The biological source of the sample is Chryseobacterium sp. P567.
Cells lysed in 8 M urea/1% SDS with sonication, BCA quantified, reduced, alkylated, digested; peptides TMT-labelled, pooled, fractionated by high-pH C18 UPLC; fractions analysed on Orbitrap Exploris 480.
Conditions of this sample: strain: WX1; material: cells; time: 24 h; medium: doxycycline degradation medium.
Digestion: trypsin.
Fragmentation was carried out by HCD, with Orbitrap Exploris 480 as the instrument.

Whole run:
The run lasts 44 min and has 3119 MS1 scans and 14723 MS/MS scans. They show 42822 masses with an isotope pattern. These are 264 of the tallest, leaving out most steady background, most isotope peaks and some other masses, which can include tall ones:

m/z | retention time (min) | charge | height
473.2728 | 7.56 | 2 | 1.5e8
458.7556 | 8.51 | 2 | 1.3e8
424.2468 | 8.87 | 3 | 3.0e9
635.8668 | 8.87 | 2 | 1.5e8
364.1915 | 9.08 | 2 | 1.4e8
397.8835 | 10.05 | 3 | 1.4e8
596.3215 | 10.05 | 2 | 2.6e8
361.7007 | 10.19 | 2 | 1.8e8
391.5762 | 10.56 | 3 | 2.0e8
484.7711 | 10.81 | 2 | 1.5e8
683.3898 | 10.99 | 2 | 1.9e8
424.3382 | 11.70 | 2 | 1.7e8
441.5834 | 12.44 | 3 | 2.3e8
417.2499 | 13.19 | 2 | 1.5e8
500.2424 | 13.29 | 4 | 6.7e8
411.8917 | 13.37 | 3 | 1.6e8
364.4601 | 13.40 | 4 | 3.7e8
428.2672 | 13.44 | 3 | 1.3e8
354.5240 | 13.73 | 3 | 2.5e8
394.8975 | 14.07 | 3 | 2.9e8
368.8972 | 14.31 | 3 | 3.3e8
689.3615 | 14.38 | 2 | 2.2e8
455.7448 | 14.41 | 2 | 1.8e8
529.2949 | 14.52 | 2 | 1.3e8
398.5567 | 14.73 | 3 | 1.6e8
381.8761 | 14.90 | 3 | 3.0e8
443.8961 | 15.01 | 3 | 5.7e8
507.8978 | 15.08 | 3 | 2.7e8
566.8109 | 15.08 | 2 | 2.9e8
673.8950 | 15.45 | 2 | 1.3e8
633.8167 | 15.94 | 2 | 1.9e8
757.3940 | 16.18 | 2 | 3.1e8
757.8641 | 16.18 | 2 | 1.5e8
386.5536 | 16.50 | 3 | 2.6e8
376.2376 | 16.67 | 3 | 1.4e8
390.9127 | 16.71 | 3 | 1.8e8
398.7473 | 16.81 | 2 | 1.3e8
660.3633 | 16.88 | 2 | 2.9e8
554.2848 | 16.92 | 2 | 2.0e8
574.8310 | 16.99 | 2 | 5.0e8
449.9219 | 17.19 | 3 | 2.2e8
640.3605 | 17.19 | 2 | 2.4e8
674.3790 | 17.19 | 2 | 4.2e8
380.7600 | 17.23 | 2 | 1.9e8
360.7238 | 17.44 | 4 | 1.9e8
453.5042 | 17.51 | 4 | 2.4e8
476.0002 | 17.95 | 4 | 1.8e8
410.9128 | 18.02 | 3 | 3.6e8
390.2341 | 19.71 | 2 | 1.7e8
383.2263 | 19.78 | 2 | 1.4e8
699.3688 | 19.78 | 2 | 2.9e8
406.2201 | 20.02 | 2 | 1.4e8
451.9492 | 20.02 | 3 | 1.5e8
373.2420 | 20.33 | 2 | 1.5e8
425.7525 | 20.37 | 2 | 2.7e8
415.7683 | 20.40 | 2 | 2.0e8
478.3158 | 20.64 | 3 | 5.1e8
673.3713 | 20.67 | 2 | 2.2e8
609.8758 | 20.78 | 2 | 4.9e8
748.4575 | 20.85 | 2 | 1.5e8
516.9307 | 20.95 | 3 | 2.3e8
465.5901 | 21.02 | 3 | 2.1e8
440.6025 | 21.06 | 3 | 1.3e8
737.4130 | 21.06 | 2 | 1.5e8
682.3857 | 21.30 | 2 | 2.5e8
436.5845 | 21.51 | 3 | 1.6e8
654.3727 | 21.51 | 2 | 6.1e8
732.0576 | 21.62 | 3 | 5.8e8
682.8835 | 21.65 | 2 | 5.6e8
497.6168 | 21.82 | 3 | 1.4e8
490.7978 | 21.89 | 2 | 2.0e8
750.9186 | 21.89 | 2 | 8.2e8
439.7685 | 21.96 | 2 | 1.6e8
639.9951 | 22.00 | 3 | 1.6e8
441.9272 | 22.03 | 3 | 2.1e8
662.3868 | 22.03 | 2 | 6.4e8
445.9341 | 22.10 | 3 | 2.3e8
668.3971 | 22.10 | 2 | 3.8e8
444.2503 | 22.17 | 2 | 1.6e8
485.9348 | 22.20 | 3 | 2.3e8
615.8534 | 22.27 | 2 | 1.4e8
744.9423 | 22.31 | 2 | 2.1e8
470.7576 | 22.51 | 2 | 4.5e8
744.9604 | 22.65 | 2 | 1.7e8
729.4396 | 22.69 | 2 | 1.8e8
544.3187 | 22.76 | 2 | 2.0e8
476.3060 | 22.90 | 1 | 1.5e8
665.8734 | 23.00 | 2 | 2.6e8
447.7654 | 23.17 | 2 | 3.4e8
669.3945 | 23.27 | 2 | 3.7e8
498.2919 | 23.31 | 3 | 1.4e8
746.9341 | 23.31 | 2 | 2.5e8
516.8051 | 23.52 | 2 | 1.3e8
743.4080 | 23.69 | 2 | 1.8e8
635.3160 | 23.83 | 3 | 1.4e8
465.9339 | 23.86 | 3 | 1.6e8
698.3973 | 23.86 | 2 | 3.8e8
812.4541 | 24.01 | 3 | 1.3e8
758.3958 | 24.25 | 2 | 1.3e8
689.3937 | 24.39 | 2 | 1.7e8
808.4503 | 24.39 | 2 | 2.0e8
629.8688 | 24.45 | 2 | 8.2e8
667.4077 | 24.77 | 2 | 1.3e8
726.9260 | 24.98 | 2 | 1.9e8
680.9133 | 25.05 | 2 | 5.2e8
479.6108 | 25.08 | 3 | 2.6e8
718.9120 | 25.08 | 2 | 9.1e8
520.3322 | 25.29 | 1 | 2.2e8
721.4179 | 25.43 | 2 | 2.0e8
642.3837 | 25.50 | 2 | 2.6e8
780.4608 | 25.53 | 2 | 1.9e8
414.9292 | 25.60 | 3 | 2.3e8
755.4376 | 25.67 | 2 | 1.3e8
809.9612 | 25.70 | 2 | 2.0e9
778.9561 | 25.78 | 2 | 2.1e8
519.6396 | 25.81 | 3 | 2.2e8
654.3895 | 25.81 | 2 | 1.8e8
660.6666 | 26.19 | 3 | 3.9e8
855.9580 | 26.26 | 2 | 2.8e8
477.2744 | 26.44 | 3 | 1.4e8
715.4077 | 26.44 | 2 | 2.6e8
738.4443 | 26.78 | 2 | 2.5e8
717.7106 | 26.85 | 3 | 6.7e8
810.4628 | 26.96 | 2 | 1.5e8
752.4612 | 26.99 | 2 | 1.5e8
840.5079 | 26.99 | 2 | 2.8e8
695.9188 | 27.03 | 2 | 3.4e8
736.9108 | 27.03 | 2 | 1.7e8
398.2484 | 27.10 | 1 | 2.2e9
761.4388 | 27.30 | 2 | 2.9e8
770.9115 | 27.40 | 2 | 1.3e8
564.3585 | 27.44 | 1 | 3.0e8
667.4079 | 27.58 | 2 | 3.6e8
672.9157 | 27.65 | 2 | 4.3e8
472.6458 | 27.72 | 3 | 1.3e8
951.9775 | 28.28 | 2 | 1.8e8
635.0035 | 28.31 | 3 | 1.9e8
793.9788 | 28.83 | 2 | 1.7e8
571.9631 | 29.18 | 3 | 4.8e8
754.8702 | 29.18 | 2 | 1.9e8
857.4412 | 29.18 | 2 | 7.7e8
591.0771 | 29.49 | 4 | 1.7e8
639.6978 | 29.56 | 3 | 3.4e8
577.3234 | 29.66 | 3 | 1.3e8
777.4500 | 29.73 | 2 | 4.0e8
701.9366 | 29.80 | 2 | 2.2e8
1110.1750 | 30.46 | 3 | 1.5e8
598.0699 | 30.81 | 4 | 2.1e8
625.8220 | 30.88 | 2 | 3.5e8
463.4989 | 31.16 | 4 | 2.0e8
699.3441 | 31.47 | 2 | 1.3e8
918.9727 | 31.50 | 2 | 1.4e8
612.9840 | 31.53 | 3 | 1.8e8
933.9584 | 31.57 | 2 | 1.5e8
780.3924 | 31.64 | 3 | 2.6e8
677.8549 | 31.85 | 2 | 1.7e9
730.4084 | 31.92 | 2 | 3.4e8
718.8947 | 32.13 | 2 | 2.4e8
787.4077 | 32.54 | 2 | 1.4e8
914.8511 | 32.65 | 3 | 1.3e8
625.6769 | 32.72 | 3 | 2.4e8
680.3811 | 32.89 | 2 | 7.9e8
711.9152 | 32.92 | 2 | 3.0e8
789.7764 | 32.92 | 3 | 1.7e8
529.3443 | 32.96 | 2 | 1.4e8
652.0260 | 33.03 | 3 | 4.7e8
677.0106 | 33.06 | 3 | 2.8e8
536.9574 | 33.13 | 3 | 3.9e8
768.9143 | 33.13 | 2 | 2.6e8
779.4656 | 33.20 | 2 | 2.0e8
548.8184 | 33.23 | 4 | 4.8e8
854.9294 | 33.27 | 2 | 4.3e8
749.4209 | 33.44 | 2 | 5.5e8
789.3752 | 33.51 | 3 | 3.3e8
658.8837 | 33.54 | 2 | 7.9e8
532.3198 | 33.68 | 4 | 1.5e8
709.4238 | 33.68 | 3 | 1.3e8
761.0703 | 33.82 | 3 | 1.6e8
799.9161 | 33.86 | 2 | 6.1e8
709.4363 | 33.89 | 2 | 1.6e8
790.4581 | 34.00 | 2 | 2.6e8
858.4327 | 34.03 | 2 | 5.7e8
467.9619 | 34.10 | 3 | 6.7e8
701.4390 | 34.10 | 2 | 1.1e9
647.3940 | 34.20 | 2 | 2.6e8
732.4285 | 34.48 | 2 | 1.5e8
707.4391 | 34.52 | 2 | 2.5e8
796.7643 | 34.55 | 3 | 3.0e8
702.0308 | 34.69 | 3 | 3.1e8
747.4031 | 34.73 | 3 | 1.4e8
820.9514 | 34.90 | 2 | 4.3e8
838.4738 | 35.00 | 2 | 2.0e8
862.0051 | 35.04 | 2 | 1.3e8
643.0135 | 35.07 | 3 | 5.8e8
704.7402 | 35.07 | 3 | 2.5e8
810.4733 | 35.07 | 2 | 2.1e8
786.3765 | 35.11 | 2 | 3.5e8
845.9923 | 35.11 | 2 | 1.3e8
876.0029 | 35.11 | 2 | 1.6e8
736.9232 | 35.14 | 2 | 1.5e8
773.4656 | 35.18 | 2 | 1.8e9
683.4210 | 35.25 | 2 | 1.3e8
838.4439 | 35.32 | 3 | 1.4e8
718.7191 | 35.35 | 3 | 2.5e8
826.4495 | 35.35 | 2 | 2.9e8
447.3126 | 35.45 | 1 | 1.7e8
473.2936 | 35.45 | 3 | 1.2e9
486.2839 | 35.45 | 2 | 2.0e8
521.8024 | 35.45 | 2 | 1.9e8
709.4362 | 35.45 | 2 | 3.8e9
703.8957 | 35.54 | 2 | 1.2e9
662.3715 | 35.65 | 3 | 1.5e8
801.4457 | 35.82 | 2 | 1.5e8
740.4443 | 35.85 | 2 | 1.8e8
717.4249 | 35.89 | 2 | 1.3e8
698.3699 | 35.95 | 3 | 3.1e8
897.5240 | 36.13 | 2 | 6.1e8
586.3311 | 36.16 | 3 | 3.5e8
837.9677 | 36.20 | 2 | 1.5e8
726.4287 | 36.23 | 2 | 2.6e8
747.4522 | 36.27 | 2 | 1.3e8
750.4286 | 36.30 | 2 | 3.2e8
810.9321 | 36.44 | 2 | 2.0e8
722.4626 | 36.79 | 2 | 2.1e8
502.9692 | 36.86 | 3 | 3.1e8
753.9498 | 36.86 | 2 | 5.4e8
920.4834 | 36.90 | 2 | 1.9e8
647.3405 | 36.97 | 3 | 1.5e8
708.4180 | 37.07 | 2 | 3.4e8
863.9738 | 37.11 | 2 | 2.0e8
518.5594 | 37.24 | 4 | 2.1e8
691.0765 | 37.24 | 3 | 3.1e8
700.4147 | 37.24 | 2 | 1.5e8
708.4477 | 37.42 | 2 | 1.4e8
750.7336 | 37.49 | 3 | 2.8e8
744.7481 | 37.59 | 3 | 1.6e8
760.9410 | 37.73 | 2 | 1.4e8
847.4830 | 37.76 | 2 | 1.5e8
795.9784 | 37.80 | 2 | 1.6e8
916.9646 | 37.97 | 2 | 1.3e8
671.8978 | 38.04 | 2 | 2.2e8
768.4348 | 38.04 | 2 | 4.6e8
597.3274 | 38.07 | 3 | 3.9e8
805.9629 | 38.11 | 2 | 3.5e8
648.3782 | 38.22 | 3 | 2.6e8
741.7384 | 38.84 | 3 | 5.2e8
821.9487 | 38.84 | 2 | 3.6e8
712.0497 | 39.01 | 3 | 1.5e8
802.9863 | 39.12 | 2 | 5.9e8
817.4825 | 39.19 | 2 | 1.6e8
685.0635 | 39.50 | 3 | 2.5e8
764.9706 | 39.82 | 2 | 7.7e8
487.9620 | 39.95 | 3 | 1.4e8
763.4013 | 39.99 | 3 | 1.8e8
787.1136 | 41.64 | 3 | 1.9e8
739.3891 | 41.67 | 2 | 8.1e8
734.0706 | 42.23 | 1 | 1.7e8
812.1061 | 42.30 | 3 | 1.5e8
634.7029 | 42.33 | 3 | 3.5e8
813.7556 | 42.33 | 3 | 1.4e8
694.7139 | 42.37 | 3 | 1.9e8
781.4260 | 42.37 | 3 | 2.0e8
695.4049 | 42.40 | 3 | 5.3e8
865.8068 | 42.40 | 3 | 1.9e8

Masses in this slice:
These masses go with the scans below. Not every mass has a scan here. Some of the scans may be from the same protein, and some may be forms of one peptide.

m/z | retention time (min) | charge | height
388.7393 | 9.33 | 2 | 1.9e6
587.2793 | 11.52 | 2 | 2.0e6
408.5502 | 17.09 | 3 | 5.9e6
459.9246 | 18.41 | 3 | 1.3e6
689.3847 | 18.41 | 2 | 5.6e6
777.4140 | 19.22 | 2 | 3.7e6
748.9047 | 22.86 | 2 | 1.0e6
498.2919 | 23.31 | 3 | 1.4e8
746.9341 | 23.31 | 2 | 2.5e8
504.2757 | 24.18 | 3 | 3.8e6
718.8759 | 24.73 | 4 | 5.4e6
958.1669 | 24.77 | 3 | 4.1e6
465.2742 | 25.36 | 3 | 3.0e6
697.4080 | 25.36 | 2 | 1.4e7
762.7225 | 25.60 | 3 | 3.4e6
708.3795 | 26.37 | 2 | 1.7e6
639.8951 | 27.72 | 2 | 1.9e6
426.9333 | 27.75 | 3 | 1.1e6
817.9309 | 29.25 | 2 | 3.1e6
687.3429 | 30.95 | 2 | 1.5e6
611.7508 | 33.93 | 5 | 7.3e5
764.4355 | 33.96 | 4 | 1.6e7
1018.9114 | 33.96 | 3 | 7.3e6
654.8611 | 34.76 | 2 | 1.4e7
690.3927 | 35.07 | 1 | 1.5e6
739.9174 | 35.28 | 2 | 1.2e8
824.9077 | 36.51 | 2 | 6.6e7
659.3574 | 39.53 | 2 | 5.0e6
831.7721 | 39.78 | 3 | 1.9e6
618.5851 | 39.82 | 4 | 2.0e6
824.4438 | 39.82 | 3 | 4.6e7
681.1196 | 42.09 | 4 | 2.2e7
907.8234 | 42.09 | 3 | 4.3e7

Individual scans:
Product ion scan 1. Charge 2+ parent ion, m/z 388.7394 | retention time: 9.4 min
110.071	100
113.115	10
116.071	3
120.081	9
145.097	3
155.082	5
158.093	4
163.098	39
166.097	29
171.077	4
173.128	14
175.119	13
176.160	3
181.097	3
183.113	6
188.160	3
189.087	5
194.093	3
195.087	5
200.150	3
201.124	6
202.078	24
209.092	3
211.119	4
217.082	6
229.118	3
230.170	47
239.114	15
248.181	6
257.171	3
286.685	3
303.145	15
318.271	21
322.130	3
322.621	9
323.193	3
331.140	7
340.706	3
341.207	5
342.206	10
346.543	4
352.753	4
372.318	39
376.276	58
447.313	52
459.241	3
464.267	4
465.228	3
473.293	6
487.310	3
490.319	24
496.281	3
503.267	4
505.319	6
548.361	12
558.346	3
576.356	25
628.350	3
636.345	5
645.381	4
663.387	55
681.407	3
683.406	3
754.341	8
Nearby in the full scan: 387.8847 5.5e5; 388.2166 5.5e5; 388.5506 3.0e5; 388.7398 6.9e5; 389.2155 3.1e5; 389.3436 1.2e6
Peptide matches: unknown

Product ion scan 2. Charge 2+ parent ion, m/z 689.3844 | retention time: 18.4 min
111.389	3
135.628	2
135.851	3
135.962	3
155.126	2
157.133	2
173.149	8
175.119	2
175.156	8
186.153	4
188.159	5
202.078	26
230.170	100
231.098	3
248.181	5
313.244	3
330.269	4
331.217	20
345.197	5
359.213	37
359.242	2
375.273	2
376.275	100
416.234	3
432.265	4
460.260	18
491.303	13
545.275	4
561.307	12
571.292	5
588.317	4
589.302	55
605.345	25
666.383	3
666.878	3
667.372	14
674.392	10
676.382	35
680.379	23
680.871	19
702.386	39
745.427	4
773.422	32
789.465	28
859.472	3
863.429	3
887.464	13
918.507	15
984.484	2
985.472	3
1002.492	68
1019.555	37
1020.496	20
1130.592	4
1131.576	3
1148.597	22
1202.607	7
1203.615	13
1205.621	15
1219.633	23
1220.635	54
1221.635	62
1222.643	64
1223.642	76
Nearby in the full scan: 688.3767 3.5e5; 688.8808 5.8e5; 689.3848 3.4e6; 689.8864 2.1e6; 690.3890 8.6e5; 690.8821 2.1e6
Peptide matches:
  [+229.1629]-ETELANDK[+229.1629] [99%]
Source protein: Toxin-antitoxin system YwqK family antitoxin (EU348_18820, A0A411DRZ7, Chryseobacterium indologenes)
Identified fragments: cleaved tag at 230.170 | y1 at 376.275 | b7 at 1002.492 | b3 at 589.302 | b4 at 702.386 | b1 at 359.213 | y7 at 1019.555 | y4 at 676.382 | b5 at 773.422 | y5 at 789.465 | y3 at 605.345 | precursor-H2O++ at 680.379 | a1 at 331.217 | precursor-NH3++ at 680.871 | b2 at 460.260 | y6 at 918.507 | b6 at 887.464 | y2 at 491.303 | a3 at 561.307 | a4 at 674.392 | b3-H2O at 571.292 | a2 at 432.265 | y3-NH3 at 588.317 | a5 at 745.427 | a6 at 859.472 | b7-NH3 at 985.472 | internal-TE at 231.098 | b7-H2O at 984.484

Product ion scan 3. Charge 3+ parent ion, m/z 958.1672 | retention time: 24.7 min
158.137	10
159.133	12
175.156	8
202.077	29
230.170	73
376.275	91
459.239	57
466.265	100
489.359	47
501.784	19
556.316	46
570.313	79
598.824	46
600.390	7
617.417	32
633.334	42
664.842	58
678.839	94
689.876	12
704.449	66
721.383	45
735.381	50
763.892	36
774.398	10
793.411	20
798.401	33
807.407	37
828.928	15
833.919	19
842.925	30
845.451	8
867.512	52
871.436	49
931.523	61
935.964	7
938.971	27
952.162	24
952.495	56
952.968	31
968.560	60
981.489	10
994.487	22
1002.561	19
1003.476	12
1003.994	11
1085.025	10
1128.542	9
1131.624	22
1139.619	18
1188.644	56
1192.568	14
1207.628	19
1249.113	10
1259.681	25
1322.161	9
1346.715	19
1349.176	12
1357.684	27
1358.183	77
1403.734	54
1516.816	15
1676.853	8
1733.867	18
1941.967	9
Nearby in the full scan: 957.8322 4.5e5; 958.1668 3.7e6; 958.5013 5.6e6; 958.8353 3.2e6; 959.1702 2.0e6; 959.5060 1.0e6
Peptide matches:
  [+229.1629]-GGDK[+229.1629]DAHGC[+57.0215]IGSAGYTYSQIK[+229.1629] [99%]
Source protein: Uncharacterized protein (EU348_03075, A0A411DIV3, Chryseobacterium indologenes)
Identified fragments: b5++ at 466.265 | b9++ at 678.839 | y1 at 376.275 | b7++ at 570.313 | cleaved tag at 230.170 | y4 at 704.449 | b5 at 931.523 | y6 at 968.560 | b3 at 459.239 | precursor-NH3+++ at 952.495 | y8 at 1188.644 | y11 at 1403.734 | y5 at 867.512 | b10++ at 735.381 | b14++ at 871.436 | y2 at 489.359 | b8++ at 598.824 | b12++ at 807.407 | b11++ at 763.892 | b12-H2O++ at 798.401 | y3 at 617.417 | b15++ at 952.968 | b13++ at 842.925 | y9 at 1259.681 | precursor-H2O+++ at 952.162 | b16-H2O++ at 994.487 | y7 at 1131.624 | b13-H2O++ at 833.919 | y10 at 1346.715 | b6 at 1002.561 | b6++ at 501.784 | y18++ at 1207.628 | y14 at 1733.867 | b7 at 1139.619 | y12 at 1516.816 | b19++ at 1192.568 | b17++ at 1085.025 | b20++ at 1249.113 | b18++ at 1128.542 | y16 at 1941.967 | y13 at 1676.853 | y3-NH3 at 600.390 | y15++ at 935.964

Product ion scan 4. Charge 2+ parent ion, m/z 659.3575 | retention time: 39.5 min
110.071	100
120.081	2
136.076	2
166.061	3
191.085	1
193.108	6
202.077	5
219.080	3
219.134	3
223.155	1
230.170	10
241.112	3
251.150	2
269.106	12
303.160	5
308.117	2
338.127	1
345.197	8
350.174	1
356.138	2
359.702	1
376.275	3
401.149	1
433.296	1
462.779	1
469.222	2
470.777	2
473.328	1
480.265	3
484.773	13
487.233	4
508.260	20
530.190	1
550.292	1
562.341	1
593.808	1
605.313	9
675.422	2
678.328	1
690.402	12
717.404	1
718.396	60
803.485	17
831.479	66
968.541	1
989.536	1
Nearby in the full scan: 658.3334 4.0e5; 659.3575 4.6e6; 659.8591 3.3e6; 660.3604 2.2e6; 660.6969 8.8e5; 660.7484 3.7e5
Peptide matches:
  [+229.1629]-DYPIIHMSL [50%]
  [+229.1629]-DYPLIHMSL [50%]
The sequence fits with Ile and with Leu.
Source protein: GCN5 family acetyltransferase (AOB46_16055, A0A0N0ZX20, Chryseobacterium indologenes)
Identified fragments, assuming the first: H immonium at 110.071 | b5 at 831.479 | b4 at 718.396 | b2 at 508.260 | a5 at 803.485 | b6++ at 484.773 | a4 at 690.402 | internal-HM at 269.106 | cleaved tag at 230.170 | b3 at 605.313 | b1 at 345.197 | y4 at 487.233 | a2 at 480.265 | y2 at 219.134 | internal-MS at 219.080 | internal-HM-CO at 241.112 | Y immonium at 136.076 | internal-IH at 251.150 | y4-H2O at 469.222 | internal-HMS at 356.138 | internal-MS-CO at 191.085 | b6 at 968.541 | b8++ at 593.808 | internal-HMS-H2O at 338.127 | b7++ at 550.292 | internal-IH-CO at 223.155 | y3 at 350.174

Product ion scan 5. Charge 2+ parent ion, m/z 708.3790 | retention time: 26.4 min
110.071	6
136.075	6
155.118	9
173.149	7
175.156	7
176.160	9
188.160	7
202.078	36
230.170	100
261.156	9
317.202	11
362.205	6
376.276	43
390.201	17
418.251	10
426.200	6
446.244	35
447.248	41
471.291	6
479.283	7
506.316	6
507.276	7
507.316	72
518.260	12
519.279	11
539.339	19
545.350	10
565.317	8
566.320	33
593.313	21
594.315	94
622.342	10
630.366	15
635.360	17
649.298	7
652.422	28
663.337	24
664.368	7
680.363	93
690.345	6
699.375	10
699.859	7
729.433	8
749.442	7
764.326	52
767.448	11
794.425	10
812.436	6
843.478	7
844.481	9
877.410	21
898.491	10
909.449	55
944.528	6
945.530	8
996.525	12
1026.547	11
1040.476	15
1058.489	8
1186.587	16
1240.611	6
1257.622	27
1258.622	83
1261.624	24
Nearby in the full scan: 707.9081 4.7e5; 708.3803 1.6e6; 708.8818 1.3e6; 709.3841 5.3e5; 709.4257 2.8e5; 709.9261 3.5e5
Peptide matches:
  [+229.1629]-C[+57.0215]QMDIYK[+229.1629] [90%]
Source protein: Lipoprotein (EU348_12890, A0A411DP01, Chryseobacterium indologenes)
Identified fragments: cleaved tag at 230.170 | b4 at 764.326 | y1 at 376.276 | y3 at 652.422 | b5 at 877.410 | y2 at 539.339 | b1 at 390.201 | b6 at 1040.476 | b2 at 518.260 | y4 at 767.448 | y6 at 1026.547 | y5 at 898.491 | precursor-H2O++ at 699.375 | b3 at 649.298 | precursor-NH3++ at 699.859 | y4-H2O at 749.442 | a1 at 362.205 | Y immonium at 136.075

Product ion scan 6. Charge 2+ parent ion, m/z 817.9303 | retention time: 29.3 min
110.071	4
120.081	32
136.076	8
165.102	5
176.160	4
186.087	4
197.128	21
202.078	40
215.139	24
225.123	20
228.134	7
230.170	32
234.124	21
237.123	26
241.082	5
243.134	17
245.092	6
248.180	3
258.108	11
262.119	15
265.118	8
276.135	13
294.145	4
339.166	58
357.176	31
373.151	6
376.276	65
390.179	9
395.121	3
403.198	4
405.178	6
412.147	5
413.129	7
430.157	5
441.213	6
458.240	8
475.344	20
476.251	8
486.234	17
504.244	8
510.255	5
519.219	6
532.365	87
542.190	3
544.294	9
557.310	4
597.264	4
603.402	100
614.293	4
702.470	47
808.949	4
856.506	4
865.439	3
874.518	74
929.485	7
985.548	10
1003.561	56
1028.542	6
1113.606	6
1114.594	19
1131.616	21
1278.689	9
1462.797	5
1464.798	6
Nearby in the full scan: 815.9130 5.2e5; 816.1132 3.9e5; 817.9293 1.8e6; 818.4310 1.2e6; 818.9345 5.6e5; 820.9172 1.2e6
Peptide matches:
  ELNFQEGDVAGVK[+229.1629] [99%]
Source protein: Peptide chain release factor 2 (prfB, A0A5R9PND7, Chryseobacterium indologenes)
Identified fragments: y4 at 603.402 | y3 at 532.365 | y7 at 874.518 | y1 at 376.276 | b3-H2O at 339.166 | y8 at 1003.561 | y5 at 702.470 | F immonium at 120.081 | cleaved tag at 230.170 | b3 at 357.176 | a2 at 215.139 | y9 at 1131.616 | internal-NF-CO at 234.124 | b2-H2O at 225.123 | y2 at 475.344 | y9-NH3 at 1114.594 | b4-H2O at 486.234 | b2 at 243.134 | internal-NF at 262.119 | internal-FQ at 276.135 | internal-QE at 258.108 | y8-H2O at 985.548 | y10 at 1278.689 | internal-NFQ at 390.179 | b4 at 504.244 | a4 at 476.251 | internal-LN at 228.134 | internal-NFQE at 519.219 | y9-H2O at 1113.606 | internal-FQE at 405.178 | internal-QEGD at 430.157 | y9-H2O++ at 557.310 | b5-H2O at 614.293 | y7-H2O at 856.506

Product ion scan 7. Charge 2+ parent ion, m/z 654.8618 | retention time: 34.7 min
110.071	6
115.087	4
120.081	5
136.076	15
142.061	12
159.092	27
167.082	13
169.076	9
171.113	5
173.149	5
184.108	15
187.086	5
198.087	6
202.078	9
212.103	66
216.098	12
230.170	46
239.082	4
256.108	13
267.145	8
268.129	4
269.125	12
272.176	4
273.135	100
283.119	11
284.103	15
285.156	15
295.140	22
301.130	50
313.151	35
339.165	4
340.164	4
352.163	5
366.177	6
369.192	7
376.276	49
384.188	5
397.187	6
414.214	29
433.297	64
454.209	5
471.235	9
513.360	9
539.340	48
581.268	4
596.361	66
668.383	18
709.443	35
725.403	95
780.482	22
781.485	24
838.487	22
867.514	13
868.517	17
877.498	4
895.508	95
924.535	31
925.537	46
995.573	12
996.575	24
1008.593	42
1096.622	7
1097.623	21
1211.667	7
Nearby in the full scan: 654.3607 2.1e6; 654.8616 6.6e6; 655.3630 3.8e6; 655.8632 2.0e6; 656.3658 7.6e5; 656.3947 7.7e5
Peptide matches:
  NWLGLGEYK[+229.1629] [99%]
Source protein: Iron-containing alcohol dehydrogenase (EU348_09480, A0A411DM07, Chryseobacterium indologenes)
Identified fragments: a2 at 273.135 | y4 at 725.403 | y6 at 895.508 | b2 at 301.130 | y1 at 376.276 | y2 at 539.340 | cleaved tag at 230.170 | y7 at 1008.593 | b3 at 414.214 | W immonium at 159.092 | y5 at 838.487 | y3 at 668.383 | Y immonium at 136.076 | b2-NH3 at 284.103 | b2-H2O at 283.119 | b4 at 471.235 | b3-NH3 at 397.187 | b4-NH3 at 454.209 | internal-LG at 171.113 | y6-H2O at 877.498

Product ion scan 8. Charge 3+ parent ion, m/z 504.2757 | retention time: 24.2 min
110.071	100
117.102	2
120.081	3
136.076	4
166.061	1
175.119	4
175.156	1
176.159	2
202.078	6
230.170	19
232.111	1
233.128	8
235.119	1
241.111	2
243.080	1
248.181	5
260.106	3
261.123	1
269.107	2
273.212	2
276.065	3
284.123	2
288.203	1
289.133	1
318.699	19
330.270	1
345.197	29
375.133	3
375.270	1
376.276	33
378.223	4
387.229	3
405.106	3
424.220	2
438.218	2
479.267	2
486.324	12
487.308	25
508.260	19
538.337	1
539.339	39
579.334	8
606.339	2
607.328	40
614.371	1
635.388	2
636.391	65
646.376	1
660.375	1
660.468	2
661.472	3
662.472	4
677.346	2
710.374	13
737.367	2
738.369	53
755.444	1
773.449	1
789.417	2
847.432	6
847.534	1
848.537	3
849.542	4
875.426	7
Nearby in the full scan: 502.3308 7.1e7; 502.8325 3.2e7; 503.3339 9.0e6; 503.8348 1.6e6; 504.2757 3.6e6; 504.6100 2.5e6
Peptide matches:
  [+229.1629]-N[+0.9840]YVMHPYK[+229.1629] [99%]
Source protein: Peptide chain release factor 2 (prfB, A0A5R9PND7, Chryseobacterium indologenes)
Identified fragments: H immonium at 110.071 | y3 at 636.391 | b4 at 738.369 | b3 at 607.328 | y2 at 539.339 | y1 at 376.276 | b1 at 345.197 | y3++ at 318.699 | b2 at 508.260 | cleaved tag at 230.170 | a4 at 710.374 | internal-PY-CO at 233.128 | a3 at 579.334 | b5 at 875.426 | a5 at 847.432 | Y immonium at 136.076 | y4++ at 387.229 | internal-MH at 269.107 | b5++ at 438.218 | internal-MH-CO at 241.111 | internal-PY at 261.123 | internal-HP at 235.119 | y4 at 773.449 | y4-H2O at 755.444

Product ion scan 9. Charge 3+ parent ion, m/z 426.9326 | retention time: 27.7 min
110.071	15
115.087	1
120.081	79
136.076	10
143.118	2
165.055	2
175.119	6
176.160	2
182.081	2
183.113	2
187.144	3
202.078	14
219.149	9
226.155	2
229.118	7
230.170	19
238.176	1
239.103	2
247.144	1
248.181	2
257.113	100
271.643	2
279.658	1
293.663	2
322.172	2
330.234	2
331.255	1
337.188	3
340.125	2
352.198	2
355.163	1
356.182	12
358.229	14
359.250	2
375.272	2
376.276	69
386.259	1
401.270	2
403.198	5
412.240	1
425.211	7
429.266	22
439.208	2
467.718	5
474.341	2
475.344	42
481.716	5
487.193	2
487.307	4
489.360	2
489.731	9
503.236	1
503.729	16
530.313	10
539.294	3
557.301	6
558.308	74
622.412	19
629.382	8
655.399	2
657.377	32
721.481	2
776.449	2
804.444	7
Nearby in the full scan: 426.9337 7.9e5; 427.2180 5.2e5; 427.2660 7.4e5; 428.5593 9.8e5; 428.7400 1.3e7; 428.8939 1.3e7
Peptide matches:
  [+229.1629]-QAEVFVK[+229.1629] [99%]
Source protein: Uncharacterized protein (EU348_03075, A0A411DIV3, Chryseobacterium indologenes)
Identified fragments: F immonium at 120.081 | b3 at 558.308 | y1 at 376.276 | y2 at 475.344 | b4 at 657.377 | b2 at 429.266 | y3 at 622.412 | cleaved tag at 230.170 | b1 at 358.229 | a3 at 530.313 | internal-VF-CO at 219.149 | a4 at 629.382 | b5 at 804.444 | internal-EV at 229.118 | a2 at 401.270 | a1 at 330.234 | y4 at 721.481 | a5 at 776.449 | y1-NH3 at 359.250 | internal-VF at 247.144 | b2-NH3 at 412.240 | y2++ at 238.176

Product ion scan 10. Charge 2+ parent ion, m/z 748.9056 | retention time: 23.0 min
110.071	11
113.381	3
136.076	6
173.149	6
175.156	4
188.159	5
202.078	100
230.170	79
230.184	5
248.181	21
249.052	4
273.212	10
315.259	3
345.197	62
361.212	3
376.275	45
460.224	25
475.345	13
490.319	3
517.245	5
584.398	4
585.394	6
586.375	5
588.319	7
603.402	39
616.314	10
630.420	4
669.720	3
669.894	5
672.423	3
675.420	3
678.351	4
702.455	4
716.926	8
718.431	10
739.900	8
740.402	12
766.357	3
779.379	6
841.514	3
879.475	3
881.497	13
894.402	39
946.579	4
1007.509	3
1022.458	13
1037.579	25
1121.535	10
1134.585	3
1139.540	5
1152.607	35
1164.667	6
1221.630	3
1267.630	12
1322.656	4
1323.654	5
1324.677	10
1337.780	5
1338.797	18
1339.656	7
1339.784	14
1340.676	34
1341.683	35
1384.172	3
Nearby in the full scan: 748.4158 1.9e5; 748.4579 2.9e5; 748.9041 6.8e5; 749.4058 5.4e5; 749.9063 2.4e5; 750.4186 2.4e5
Peptide matches:
  [+229.1629]-N[+0.9840]N[+0.9840]GVYDQVK[+229.1629] [99%]
Source protein: Iron-containing alcohol dehydrogenase (EU348_09480, A0A411DM07, Chryseobacterium indologenes)
Identified fragments: cleaved tag at 230.170 | b1 at 345.197 | y1 at 376.275 | b6 at 894.402 | y3 at 603.402 | y8 at 1152.607 | y7 at 1037.579 | b2 at 460.224 | b7 at 1022.458 | y5 at 881.497 | y2 at 475.345 | precursor-H2O++ M+1 at 740.402 | b8 at 1121.535 | b4 at 616.314 | y4 at 718.431 | precursor-H2O++ at 739.900 | a4 at 588.319 | b5 at 779.379 | y3-H2O at 585.394 | Y immonium at 136.076 | b3 at 517.245 | y3-NH3 at 586.375 | y8-H2O at 1134.585

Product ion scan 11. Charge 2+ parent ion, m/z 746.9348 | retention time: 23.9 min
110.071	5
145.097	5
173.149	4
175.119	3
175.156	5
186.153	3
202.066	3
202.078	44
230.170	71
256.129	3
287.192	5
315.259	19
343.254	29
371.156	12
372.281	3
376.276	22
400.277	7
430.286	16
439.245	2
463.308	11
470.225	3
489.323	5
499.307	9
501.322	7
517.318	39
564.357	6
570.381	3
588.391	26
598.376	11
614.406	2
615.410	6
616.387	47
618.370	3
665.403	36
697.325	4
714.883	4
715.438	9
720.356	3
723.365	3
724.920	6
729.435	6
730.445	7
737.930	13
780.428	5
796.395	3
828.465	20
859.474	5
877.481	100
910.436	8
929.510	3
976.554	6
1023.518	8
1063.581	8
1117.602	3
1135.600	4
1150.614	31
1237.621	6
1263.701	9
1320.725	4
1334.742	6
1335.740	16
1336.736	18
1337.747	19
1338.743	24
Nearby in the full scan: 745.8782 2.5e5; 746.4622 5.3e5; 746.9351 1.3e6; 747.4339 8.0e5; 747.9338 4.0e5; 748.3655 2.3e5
Peptide matches:
  [+229.1629]-ISSVPDTTSK[+229.1629] [99%]
Source protein: Electron transfer flavoprotein subunit beta (EG352_04245, A0A1Z3W0R9, Chryseobacterium indologenes)
Identified fragments: y6 at 877.481 | cleaved tag at 230.170 | b4 at 616.387 | b3 at 517.318 | y4 at 665.403 | y9 at 1150.614 | b1 at 343.254 | a4 at 588.391 | y1 at 376.276 | b6 at 828.465 | a1 at 315.259 | b2 at 430.286 | precursor-H2O++ at 737.930 | b4-H2O at 598.376 | y2 at 463.308 | b3-H2O at 499.307 | y8 at 1063.581 | y7 at 976.554 | y3 at 564.357 | a3 at 489.323 | y5 at 780.428 | y6-H2O at 859.474 | b7 at 929.510 | b9 at 1117.602 | y6++ at 439.245

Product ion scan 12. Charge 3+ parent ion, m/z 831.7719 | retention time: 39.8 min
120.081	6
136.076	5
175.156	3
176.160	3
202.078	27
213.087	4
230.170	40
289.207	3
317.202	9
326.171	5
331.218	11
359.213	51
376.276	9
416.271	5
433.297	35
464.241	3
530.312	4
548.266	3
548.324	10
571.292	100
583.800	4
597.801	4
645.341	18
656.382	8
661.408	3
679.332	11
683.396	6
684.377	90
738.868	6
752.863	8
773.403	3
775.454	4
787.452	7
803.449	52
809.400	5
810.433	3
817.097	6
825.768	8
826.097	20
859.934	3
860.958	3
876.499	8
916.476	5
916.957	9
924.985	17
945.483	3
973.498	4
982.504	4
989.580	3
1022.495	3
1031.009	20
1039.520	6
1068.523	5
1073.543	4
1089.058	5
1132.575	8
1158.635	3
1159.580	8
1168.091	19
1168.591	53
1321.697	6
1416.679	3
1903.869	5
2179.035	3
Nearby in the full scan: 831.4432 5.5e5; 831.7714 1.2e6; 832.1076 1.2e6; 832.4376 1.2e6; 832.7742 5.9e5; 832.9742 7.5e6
Peptide matches: no peptide assigned

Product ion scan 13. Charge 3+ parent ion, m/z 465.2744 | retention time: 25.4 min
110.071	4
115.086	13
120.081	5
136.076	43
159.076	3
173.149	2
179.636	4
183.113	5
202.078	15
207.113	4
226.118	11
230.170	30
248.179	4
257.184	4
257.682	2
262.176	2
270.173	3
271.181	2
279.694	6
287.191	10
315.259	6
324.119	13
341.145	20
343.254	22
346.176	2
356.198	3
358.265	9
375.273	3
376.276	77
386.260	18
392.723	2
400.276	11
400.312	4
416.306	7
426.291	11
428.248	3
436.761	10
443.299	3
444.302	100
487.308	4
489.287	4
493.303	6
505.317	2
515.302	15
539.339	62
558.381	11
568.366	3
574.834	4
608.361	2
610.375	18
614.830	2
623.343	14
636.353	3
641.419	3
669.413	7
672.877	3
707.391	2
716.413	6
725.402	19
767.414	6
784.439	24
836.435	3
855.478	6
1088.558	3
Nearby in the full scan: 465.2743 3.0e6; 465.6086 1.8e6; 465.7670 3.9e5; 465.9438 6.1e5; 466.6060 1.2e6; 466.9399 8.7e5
Peptide matches:
  [+229.1629]-LTPQDAYK[+229.1629] [99%]
Source protein: Iron-containing alcohol dehydrogenase (EU348_09480, A0A411DM07, Chryseobacterium indologenes)
Identified fragments: b2 at 444.302 | y1 at 376.276 | y2 at 539.339 | Y immonium at 136.076 | cleaved tag at 230.170 | b5 at 784.439 | b1 at 343.254 | internal-PQD at 341.145 | y4 at 725.402 | y3 at 610.375 | internal-PQ at 226.118 | b2-H2O at 426.291 | y1-H2O at 358.265 | b4 at 669.413 | a2 at 416.306 | a1 at 315.259 | b5-NH3 at 767.414 | b6 at 855.478 | a4 at 641.419 | y5-NH3 at 836.435 | y2++ at 270.173 | y4-H2O at 707.391

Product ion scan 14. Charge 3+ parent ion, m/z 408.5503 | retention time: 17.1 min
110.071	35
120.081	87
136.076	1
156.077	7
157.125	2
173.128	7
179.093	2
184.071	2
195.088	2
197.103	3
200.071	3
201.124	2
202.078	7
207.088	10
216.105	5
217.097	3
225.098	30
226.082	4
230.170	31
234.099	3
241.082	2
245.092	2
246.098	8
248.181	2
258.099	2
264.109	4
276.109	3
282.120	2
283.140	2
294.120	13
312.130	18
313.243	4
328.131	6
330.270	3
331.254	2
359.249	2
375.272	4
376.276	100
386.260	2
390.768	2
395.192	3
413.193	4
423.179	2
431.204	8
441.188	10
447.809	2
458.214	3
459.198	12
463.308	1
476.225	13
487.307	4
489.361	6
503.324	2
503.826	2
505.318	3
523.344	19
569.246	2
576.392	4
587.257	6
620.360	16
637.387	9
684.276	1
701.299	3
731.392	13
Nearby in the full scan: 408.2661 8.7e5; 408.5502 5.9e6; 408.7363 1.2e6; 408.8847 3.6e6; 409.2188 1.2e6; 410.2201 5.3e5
Peptide matches:
  HSSFQNFK[+229.1629] [99%]
Source protein: Uncharacterized protein (CRDW_34070, A0ABM8KAF9, Chryseobacterium gambrini)
Identified fragments: y1 at 376.276 | F immonium at 120.081 | H immonium at 110.071 | cleaved tag at 230.170 | b2 at 225.098 | y2 at 523.344 | b3 at 312.130 | y3-NH3 at 620.360 | b3-H2O at 294.120 | b4 at 459.198 | b2-H2O at 207.088 | b4-H2O at 441.188 | y3 at 637.387 | a4 at 431.204 | b5 at 587.257 | b6 at 701.299 | a2 at 197.103 | y1-NH3 at 359.249 | b5-H2O at 569.246 | b6-NH3 at 684.276

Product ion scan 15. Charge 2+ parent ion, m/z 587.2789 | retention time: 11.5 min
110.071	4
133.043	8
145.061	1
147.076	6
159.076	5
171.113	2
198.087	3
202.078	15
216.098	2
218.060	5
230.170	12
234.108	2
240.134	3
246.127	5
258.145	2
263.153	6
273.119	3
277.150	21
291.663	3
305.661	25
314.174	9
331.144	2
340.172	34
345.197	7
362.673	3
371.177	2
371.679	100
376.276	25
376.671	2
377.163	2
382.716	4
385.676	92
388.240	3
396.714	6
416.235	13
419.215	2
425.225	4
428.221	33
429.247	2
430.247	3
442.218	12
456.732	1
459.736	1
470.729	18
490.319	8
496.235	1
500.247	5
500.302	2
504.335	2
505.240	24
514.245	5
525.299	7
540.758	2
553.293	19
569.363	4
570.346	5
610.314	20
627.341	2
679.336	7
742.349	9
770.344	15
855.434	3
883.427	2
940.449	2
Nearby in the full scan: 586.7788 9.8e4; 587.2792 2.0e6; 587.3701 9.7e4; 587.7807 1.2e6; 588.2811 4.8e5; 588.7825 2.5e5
Peptide matches:
  [+229.1629]-DAHGC[+57.0215]IGSAG [99%]
Source protein: Uncharacterized protein (EU348_03075, A0A411DIV3, Chryseobacterium indologenes)
Identified fragments: b5++ at 385.676 | b8-H2O++ at 505.240 | b4 at 610.314 | b3 at 553.293 | b7++ at 470.729 | b5 at 770.344 | b2 at 416.235 | cleaved tag at 230.170 | b6++ at 442.218 | a5 at 742.349 | C(cam) immonium at 133.043 | b1 at 345.197 | a3 at 525.299 | y2 at 147.076 | b8++ at 514.245 | H immonium at 110.071 | a6 at 855.434 | a2 at 388.240 | y4-H2O at 273.119 | internal-IGS-H2O at 240.134 | b6 at 883.427 | b9-H2O++ at 540.758 | b7 at 940.449 | internal-GC[+57.0215]I at 331.144 | b5-H2O++ at 376.671 | internal-IGS at 258.145 | y3 at 234.108 | y3-H2O at 216.098

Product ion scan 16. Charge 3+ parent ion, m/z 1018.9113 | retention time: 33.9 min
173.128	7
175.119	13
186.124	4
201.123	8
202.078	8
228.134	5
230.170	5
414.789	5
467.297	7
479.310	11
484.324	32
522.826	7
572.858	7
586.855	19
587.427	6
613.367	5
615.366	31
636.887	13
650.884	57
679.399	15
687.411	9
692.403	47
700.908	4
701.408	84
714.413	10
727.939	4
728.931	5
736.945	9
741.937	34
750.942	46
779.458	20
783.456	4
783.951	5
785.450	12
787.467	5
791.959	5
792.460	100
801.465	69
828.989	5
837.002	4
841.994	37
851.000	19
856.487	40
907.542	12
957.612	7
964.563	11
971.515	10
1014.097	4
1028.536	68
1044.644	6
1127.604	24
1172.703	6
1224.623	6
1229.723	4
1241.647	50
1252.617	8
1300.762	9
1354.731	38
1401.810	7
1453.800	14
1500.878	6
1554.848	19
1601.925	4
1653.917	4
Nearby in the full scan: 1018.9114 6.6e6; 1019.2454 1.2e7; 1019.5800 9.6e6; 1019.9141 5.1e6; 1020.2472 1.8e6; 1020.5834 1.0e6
Peptide matches:
  [+229.1629]-K[+229.1629]LQESQGATVTVINVGDAATEPVIR [99%]
Source protein: Electron transfer flavoprotein subunit beta (EG352_04245, A0A1Z3W0R9, Chryseobacterium indologenes)
Identified fragments: b11-H2O++ at 792.460 | b9++ at 701.408 | b11++ at 801.465 | y10 at 1028.536 | b8++ at 650.884 | y12 at 1241.647 | b9-H2O++ at 692.403 | b10++ at 750.942 | y8 at 856.487 | y13 at 1354.731 | b12-H2O++ at 841.994 | b10-H2O++ at 741.937 | y4 at 484.324 | b7++ at 615.366 | y11 at 1127.604 | b6++ at 586.855 | y15 at 1554.848 | b12++ at 851.000 | y14 at 1453.800 | y1 at 175.119 | b13++ at 907.542 | y7 at 785.450 | b14++ at 964.563 | b4++ at 479.310 | y9 at 971.515 | y6 at 714.413 | b8 at 1300.762 | internal-TV at 201.123 | b4 at 957.612 | y4-NH3 at 467.297 | b9 at 1401.810 | b5++ at 522.826 | internal-TV-CO at 173.128 | b10 at 1500.878 | y12-NH3 at 1224.623 | b1 at 587.427 | b6 at 1172.703 | b5 at 1044.644 | internal-IN at 228.134 | cleaved tag at 230.170 | y5 at 613.367 | b3++ at 414.789 | b7 at 1229.723 | b11 at 1601.925 | y16 at 1653.917 | b15++ at 1014.097

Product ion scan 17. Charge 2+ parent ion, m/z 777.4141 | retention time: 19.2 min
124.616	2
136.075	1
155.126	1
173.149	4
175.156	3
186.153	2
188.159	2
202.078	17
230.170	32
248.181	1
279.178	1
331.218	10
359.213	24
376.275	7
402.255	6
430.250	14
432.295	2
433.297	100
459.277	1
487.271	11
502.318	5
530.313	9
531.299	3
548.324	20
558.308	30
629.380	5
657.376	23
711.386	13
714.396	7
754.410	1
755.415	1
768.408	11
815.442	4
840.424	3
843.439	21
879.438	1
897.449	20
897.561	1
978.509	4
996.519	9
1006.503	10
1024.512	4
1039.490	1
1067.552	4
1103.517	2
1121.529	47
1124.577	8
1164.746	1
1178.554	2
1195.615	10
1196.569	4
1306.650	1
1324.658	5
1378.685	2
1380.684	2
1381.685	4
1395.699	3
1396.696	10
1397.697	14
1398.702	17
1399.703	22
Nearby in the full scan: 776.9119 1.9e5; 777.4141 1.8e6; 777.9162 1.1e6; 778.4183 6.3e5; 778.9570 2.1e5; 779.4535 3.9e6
Peptide matches:
  [+229.1629]-EAGAVGEYN[+0.9840]GK[+229.1629] [99%]
Source protein: Ergothioneine biosynthesis protein EgtB (EU348_09890, A0A411DMF6, Chryseobacterium indologenes)
Identified fragments: y2 at 433.297 | b9 at 1121.529 | cleaved tag at 230.170 | b4 at 558.308 | b1 at 359.213 | b5 at 657.376 | b7 at 843.439 | y6 at 897.449 | y3 at 548.324 | b2 at 430.250 | y4 at 711.386 | precursor-H2O++ at 768.408 | b3 at 487.271 | a1 at 331.218 | b8 at 1006.503 | y10 at 1195.615 | y3-H2O at 530.313 | y7 at 996.519 | y9 at 1124.577 | y1 at 376.275 | b6 at 714.396 | a2 at 402.255 | a5 at 629.380 | y7-H2O at 978.509 | a7 at 815.442 | y8 at 1067.552 | y5 at 840.424 | y3-NH3 at 531.299 | b10 at 1178.554 | b9-H2O at 1103.517 | a3 at 459.277 | Y immonium at 136.075 | y6-H2O at 879.438

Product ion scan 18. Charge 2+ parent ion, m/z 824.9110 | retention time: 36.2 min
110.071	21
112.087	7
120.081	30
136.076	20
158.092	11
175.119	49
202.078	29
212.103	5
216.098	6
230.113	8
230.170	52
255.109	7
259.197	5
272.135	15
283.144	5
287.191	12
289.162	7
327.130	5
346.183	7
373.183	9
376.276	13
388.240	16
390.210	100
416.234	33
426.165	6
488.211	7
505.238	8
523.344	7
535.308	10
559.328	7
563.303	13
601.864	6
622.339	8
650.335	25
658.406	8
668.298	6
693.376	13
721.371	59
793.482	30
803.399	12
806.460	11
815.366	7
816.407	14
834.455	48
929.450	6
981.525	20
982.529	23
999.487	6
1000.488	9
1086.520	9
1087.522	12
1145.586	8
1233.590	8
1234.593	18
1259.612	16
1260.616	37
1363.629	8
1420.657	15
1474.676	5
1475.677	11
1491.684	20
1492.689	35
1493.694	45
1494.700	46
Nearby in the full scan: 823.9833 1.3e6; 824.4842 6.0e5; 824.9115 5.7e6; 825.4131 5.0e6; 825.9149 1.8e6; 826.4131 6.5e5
Peptide matches:
  [+229.1629]-GEFSAIFYDTNR [99%]
Source protein: Endonuclease/exonuclease/phosphatase family protein (EU348_19950, A0A411DU96, Chryseobacterium indologenes)
Identified fragments: y3 at 390.210 | b5 at 721.371 | cleaved tag at 230.170 | y1 at 175.119 | b6 at 834.455 | b2 at 416.234 | F immonium at 120.081 | b4 at 650.335 | b7 M+1 at 982.529 | Y immonium at 136.076 | b7 at 981.525 | b9 at 1259.612 | a2 at 388.240 | y2-NH3 at 272.135 | b3 at 563.303 | a5 at 693.376 | b1 at 287.191 | y9 M+1 at 1087.522 | y1-NH3 at 158.092 | a6 at 806.460 | a3 at 535.308 | y3-NH3 at 373.183 | y9 at 1086.520 | y4 at 505.238 | y10 at 1233.590 | a4 at 622.339 | y2 at 289.162 | y4-NH3 at 488.211 | y6 at 815.366 | R-NH3 immonium at 112.087 | y5 at 668.298 | internal-FYD at 426.165 | y8 at 999.487 | internal-TN at 216.098 | a1 at 259.197

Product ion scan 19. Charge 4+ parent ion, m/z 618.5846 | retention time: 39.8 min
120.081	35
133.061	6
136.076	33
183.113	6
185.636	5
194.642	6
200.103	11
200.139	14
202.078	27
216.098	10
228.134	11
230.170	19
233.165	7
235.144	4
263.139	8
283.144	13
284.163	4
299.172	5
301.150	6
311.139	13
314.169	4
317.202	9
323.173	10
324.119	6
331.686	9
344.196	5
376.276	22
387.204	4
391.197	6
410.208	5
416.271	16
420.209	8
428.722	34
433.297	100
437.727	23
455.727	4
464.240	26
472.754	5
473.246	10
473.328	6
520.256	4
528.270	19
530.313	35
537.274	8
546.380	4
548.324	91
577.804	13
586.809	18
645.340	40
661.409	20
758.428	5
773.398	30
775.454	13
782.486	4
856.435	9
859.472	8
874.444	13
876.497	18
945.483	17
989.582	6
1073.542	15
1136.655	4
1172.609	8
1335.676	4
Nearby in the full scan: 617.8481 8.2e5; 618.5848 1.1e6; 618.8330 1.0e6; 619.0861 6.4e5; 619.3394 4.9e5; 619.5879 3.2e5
Peptide matches:
  [+229.1629]-SVNDQTAQVYFITNLDGK[+229.1629] [99%]
Source protein: Ribosome maturation factor RimM (rimM, A0A1Z3W3Z3, Chryseobacterium indologenes)
Identified fragments: y2 at 433.297 | y3 at 548.324 | b4 at 645.340 | b3 at 530.313 | F immonium at 120.081 | Y immonium at 136.076 | b5 at 773.398 | y1 at 376.276 | y4 at 661.409 | cleaved tag at 230.170 | y6 at 876.497 | b7 at 945.483 | b2 at 416.271 | b8 at 1073.542 | internal-QV-CO at 200.139 | y5 at 775.454 | internal-YF-CO at 283.144 | internal-YF at 311.139 | b6 at 874.444 | internal-QV at 228.134 | internal-AQ at 200.103 | internal-TN at 216.098 | b1 at 317.202 | b6-H2O at 856.435 | internal-VY at 263.139 | y6-NH3 at 859.472 | b9 at 1172.609 | internal-QTA at 301.150 | y7 at 989.582 | internal-QVY at 391.197 | internal-AQV at 299.172 | internal-VYF at 410.208 | y5-NH3 at 758.428 | internal-VY-CO at 235.144 | y8 at 1136.655 | b10 at 1335.676

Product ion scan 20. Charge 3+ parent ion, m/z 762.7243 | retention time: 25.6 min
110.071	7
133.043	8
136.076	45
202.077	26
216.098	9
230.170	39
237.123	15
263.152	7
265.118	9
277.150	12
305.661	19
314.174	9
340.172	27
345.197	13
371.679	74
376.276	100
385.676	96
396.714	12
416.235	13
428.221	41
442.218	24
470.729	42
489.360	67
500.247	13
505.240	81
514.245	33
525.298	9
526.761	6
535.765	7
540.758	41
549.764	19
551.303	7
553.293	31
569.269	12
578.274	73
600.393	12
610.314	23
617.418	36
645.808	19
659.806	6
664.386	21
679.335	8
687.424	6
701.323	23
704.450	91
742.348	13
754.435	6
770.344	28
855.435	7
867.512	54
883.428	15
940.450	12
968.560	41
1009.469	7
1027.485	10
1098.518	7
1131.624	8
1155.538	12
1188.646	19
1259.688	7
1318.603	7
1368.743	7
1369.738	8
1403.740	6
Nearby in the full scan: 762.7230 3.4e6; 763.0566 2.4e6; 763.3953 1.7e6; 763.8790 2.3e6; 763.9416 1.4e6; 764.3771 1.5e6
Relative to scan 3, the neutral mass is about 586.33 Da lighter. Recurring here: that scan's y3, y4, y5, y6, y7, y8, y9 and y11. Shifted by that mass, divided by the ion's charge: that scan's b5 to 345.197 (b1 here), b6 to 416.235 (b2 here), b7 to 553.293 (b3 here), b7++ to 277.150 (b3++ here), b8++ to 305.661 (b4++ here).
Peptide matches:
  [+229.1629]-DAHGC[+57.0215]IGSAGYTYSQIK[+229.1629] [99%]
Source protein: Uncharacterized protein (EU348_03075, A0A411DIV3, Chryseobacterium indologenes)
Identified fragments: y1 at 376.276 | b5++ at 385.676 | y4 at 704.450 | b8-H2O++ at 505.240 | b10++ at 578.274 | y2 at 489.360 | y5 at 867.512 | Y immonium at 136.076 | b7++ at 470.729 | y6 at 968.560 | b9-H2O++ at 540.758 | cleaved tag at 230.170 | y3 at 617.418 | b8++ at 514.245 | b3 at 553.293 | b5 at 770.344 | b6++ at 442.218 | b12-H2O++ at 701.323 | b4 at 610.314 | b4++ at 305.661 | b9++ at 549.764 | y8 at 1188.646 | b6 at 883.428 | internal-YT-CO at 237.123 | b2 at 416.235 | a5 at 742.348 | b1 at 345.197 | b3++ at 277.150 | b10 at 1155.538 | b7 at 940.450 | y3-NH3 at 600.393 | b10-H2O++ at 569.269 | b8 at 1027.485 | internal-SQ at 216.098 | internal-YT at 265.118 | a3 at 525.298 | y7 at 1131.624 | C(cam) immonium at 133.043 | H immonium at 110.071 | b11 at 1318.603 | b8-H2O at 1009.469 | b9 at 1098.518 | a6 at 855.435 | y9 at 1259.688 | b11++ at 659.806 | y11 at 1403.740 | y4-NH3 at 687.424

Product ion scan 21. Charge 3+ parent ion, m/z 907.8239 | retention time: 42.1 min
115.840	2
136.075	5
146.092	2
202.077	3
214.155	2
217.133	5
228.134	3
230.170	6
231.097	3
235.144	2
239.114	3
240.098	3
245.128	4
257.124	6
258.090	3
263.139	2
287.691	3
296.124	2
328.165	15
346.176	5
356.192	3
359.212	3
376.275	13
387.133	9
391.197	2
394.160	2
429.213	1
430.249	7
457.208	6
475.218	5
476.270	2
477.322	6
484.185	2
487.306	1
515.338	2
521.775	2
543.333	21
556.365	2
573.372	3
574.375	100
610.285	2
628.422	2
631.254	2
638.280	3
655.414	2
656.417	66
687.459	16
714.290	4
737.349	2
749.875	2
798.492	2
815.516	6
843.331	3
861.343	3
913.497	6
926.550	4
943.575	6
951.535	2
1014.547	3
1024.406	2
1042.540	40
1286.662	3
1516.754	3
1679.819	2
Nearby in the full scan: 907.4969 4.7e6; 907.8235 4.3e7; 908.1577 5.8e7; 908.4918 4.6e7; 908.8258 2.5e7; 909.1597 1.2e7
Peptide matches:
  [+229.1629]-EAILPC[+57.0215]EPFTEYVQQIPTK[+229.1629] [99%]
Source protein: Transferase hexapeptide repeat family protein (EU348_20080, A0A411DSP3, Chryseobacterium indologenes)
Identified fragments: y3 at 574.375 | b4 at 656.417 | b7 at 1042.540 | b3 at 543.333 | y4 at 687.459 | internal-PFT-H2O at 328.165 | y1 at 376.275 | internal-PC[+57.0215]E at 387.133 | b2 at 430.249 | internal-QQ at 257.124 | cleaved tag at 230.170 | b6 at 913.497 | y6 at 943.575 | y5 at 815.516 | y2 at 477.322 | internal-PF-CO at 217.133 | Y immonium at 136.075 | internal-EPFT at 475.218 | internal-PFT at 346.176 | internal-PF at 245.128 | y6-NH3 at 926.550 | b9 at 1286.662 | internal-TE at 231.097 | y3++ at 287.691 | a7 at 1014.547 | internal-VQ at 228.134 | b11 at 1516.754 | internal-PFTEY at 638.280 | b1 at 359.212 | internal-VQQ at 356.192 | internal-PC[+57.0215] at 258.090 | internal-TEY at 394.160 | a3 at 515.338 | internal-YV-CO at 235.144 | y5-NH3 at 798.492 | a4 at 628.422 | internal-PC[+57.0215]EP at 484.185 | y3-H2O at 556.365 | internal-PC[+57.0215]EPF at 631.254 | internal-PFTEYV at 737.349 | b12 at 1679.819 | internal-YV at 263.139 | internal-YVQ at 391.197

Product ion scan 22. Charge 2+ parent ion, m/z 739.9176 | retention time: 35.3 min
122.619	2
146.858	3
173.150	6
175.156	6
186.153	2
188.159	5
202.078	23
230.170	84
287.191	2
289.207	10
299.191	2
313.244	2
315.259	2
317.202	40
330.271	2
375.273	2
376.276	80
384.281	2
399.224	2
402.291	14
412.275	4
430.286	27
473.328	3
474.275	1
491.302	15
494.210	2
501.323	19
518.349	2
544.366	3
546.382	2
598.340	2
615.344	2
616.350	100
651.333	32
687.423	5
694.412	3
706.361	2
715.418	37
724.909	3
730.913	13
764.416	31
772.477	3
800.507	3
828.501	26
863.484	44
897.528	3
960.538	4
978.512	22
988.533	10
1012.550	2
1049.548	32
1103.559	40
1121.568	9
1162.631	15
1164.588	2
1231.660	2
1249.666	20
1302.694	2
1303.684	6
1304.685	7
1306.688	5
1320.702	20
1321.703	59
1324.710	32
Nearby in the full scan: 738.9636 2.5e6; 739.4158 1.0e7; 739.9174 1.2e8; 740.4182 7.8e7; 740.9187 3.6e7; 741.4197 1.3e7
Peptide matches:
  [+229.1629]-SIADVLC[+57.0215]DK[+229.1629] [99%]
Source protein: MvdD family ATP-grasp ribosomal peptide maturase (EU348_03705, A0A411DIW1, Chryseobacterium indologenes)
Identified fragments: b4 at 616.350 | cleaved tag at 230.170 | y1 at 376.276 | y5 at 863.484 | b1 at 317.202 | b8 at 1103.559 | b5 at 715.418 | y3 at 651.333 | y7 at 1049.548 | y4 at 764.416 | b2 at 430.286 | b6 at 828.501 | y6 at 978.512 | b3 at 501.323 | y2 at 491.302 | y8 at 1162.631 | a2 at 402.291 | precursor-H2O++ at 730.913 | a1 at 289.207 | b7 at 988.533 | a5 at 687.423 | a7 at 960.538 | b2-H2O at 412.275 | a3 at 473.328 | a6 at 800.507 | b4-H2O at 598.340 | internal-IADV at 399.224 | y2-NH3 at 474.275

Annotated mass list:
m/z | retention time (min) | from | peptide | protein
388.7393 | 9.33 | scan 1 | unlabelled | -
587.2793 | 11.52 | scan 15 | [+229.1629]-DAHGC[+57.0215]IGSAG | Uncharacterized protein (A0A411DIV3)
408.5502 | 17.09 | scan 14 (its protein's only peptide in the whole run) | HSSFQNFK[+229.1629] | Uncharacterized protein (A0ABM8KAF9) (rests on one peptide)
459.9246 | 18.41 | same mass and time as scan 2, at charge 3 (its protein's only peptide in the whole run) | [+229.1629]-ETELANDK[+229.1629] | Toxin-antitoxin system YwqK family antitoxin (A0A411DRZ7) (rests on one peptide)
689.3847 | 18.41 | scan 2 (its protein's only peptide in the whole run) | [+229.1629]-ETELANDK[+229.1629] | Toxin-antitoxin system YwqK family antitoxin (A0A411DRZ7) (rests on one peptide)
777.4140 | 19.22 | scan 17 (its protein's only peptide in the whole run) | [+229.1629]-EAGAVGEYN[+0.9840]GK[+229.1629] | Ergothioneine biosynthesis protein EgtB (A0A411DMF6) (rests on one peptide)
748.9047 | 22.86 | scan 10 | [+229.1629]-N[+0.9840]N[+0.9840]GVYDQVK[+229.1629] | Iron-containing alcohol dehydrogenase (A0A411DM07)
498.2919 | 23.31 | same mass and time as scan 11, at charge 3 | [+229.1629]-ISSVPDTTSK[+229.1629] | Electron transfer flavoprotein subunit beta (A0A1Z3W0R9)
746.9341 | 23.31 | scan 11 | [+229.1629]-ISSVPDTTSK[+229.1629] | Electron transfer flavoprotein subunit beta (A0A1Z3W0R9)
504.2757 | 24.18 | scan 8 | [+229.1629]-N[+0.9840]YVMHPYK[+229.1629] | prfB
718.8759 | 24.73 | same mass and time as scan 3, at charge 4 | [+229.1629]-GGDK[+229.1629]DAHGC[+57.0215]IGSAGYTYSQIK[+229.1629] | Uncharacterized protein (A0A411DIV3)
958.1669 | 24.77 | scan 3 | [+229.1629]-GGDK[+229.1629]DAHGC[+57.0215]IGSAGYTYSQIK[+229.1629] | Uncharacterized protein (A0A411DIV3)
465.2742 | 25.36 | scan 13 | [+229.1629]-LTPQDAYK[+229.1629] | Iron-containing alcohol dehydrogenase (A0A411DM07)
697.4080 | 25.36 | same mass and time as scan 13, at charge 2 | [+229.1629]-LTPQDAYK[+229.1629] | Iron-containing alcohol dehydrogenase (A0A411DM07)
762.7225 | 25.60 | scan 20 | [+229.1629]-DAHGC[+57.0215]IGSAGYTYSQIK[+229.1629] | Uncharacterized protein (A0A411DIV3)
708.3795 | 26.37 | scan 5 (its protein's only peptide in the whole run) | [+229.1629]-C[+57.0215]QMDIYK[+229.1629] | Lipoprotein (A0A411DP01) (rests on one peptide)
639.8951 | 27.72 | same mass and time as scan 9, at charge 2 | [+229.1629]-QAEVFVK[+229.1629] | Uncharacterized protein (A0A411DIV3)
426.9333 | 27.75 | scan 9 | [+229.1629]-QAEVFVK[+229.1629] | Uncharacterized protein (A0A411DIV3)
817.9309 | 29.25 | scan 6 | ELNFQEGDVAGVK[+229.1629] | prfB
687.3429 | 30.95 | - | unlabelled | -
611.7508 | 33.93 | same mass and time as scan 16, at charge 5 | [+229.1629]-K[+229.1629]LQESQGATVTVINVGDAATEPVIR | Electron transfer flavoprotein subunit beta (A0A1Z3W0R9)
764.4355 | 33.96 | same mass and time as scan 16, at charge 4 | [+229.1629]-K[+229.1629]LQESQGATVTVINVGDAATEPVIR | Electron transfer flavoprotein subunit beta (A0A1Z3W0R9)
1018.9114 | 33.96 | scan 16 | [+229.1629]-K[+229.1629]LQESQGATVTVINVGDAATEPVIR | Electron transfer flavoprotein subunit beta (A0A1Z3W0R9)
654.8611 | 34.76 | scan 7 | NWLGLGEYK[+229.1629] | Iron-containing alcohol dehydrogenase (A0A411DM07)
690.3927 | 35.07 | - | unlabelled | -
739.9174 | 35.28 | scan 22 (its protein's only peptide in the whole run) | [+229.1629]-SIADVLC[+57.0215]DK[+229.1629] | MvdD family ATP-grasp ribosomal peptide maturase (A0A411DIW1) (rests on one peptide)
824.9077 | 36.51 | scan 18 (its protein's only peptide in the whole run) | [+229.1629]-GEFSAIFYDTNR | Endonuclease/exonuclease/phosphatase family protein (A0A411DU96) (rests on one peptide)
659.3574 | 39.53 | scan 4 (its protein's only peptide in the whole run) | [+229.1629]-DYPIIHMSL (I or L uncertain) | GCN5 family acetyltransferase (A0A0N0ZX20) (rests on one peptide)
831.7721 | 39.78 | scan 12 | unlabelled | -
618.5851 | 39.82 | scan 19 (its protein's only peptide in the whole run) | [+229.1629]-SVNDQTAQVYFITNLDGK[+229.1629] | rimM (rests on one peptide)
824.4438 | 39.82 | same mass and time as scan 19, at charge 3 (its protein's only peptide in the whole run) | [+229.1629]-SVNDQTAQVYFITNLDGK[+229.1629] | rimM (rests on one peptide)
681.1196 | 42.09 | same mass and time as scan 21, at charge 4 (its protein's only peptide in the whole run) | [+229.1629]-EAILPC[+57.0215]EPFTEYVQQIPTK[+229.1629] | Transferase hexapeptide repeat family protein (A0A411DSP3) (rests on one peptide)
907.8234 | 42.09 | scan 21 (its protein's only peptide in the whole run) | [+229.1629]-EAILPC[+57.0215]EPFTEYVQQIPTK[+229.1629] | Transferase hexapeptide repeat family protein (A0A411DSP3) (rests on one peptide)

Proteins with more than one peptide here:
- Scans 3, 9, 15 and 20: 4 peptides of Uncharacterized protein (EU348_03075, A0A411DIV3, Chryseobacterium indologenes). These scans cover residues 25-45 and 81-87 of its 132 residues.
- Scans 6 and 8: 2 peptides of Peptide chain release factor 2 (prfB, A0A5R9PND7, Chryseobacterium indologenes). These scans cover residues 159-171 and 319-326 of its 370 residues.
- Scans 7, 10 and 13: 3 peptides of Iron-containing alcohol dehydrogenase (EU348_09480, A0A411DM07, Chryseobacterium indologenes). These scans cover residues 43-51, 364-372 and 374-381 of its 387 residues.
- Scans 11 and 16: 2 peptides of Electron transfer flavoprotein subunit beta (EG352_04245, A0A1Z3W0R9, Chryseobacterium indologenes). These scans cover residues 7-16 and 48-72 of its 248 residues.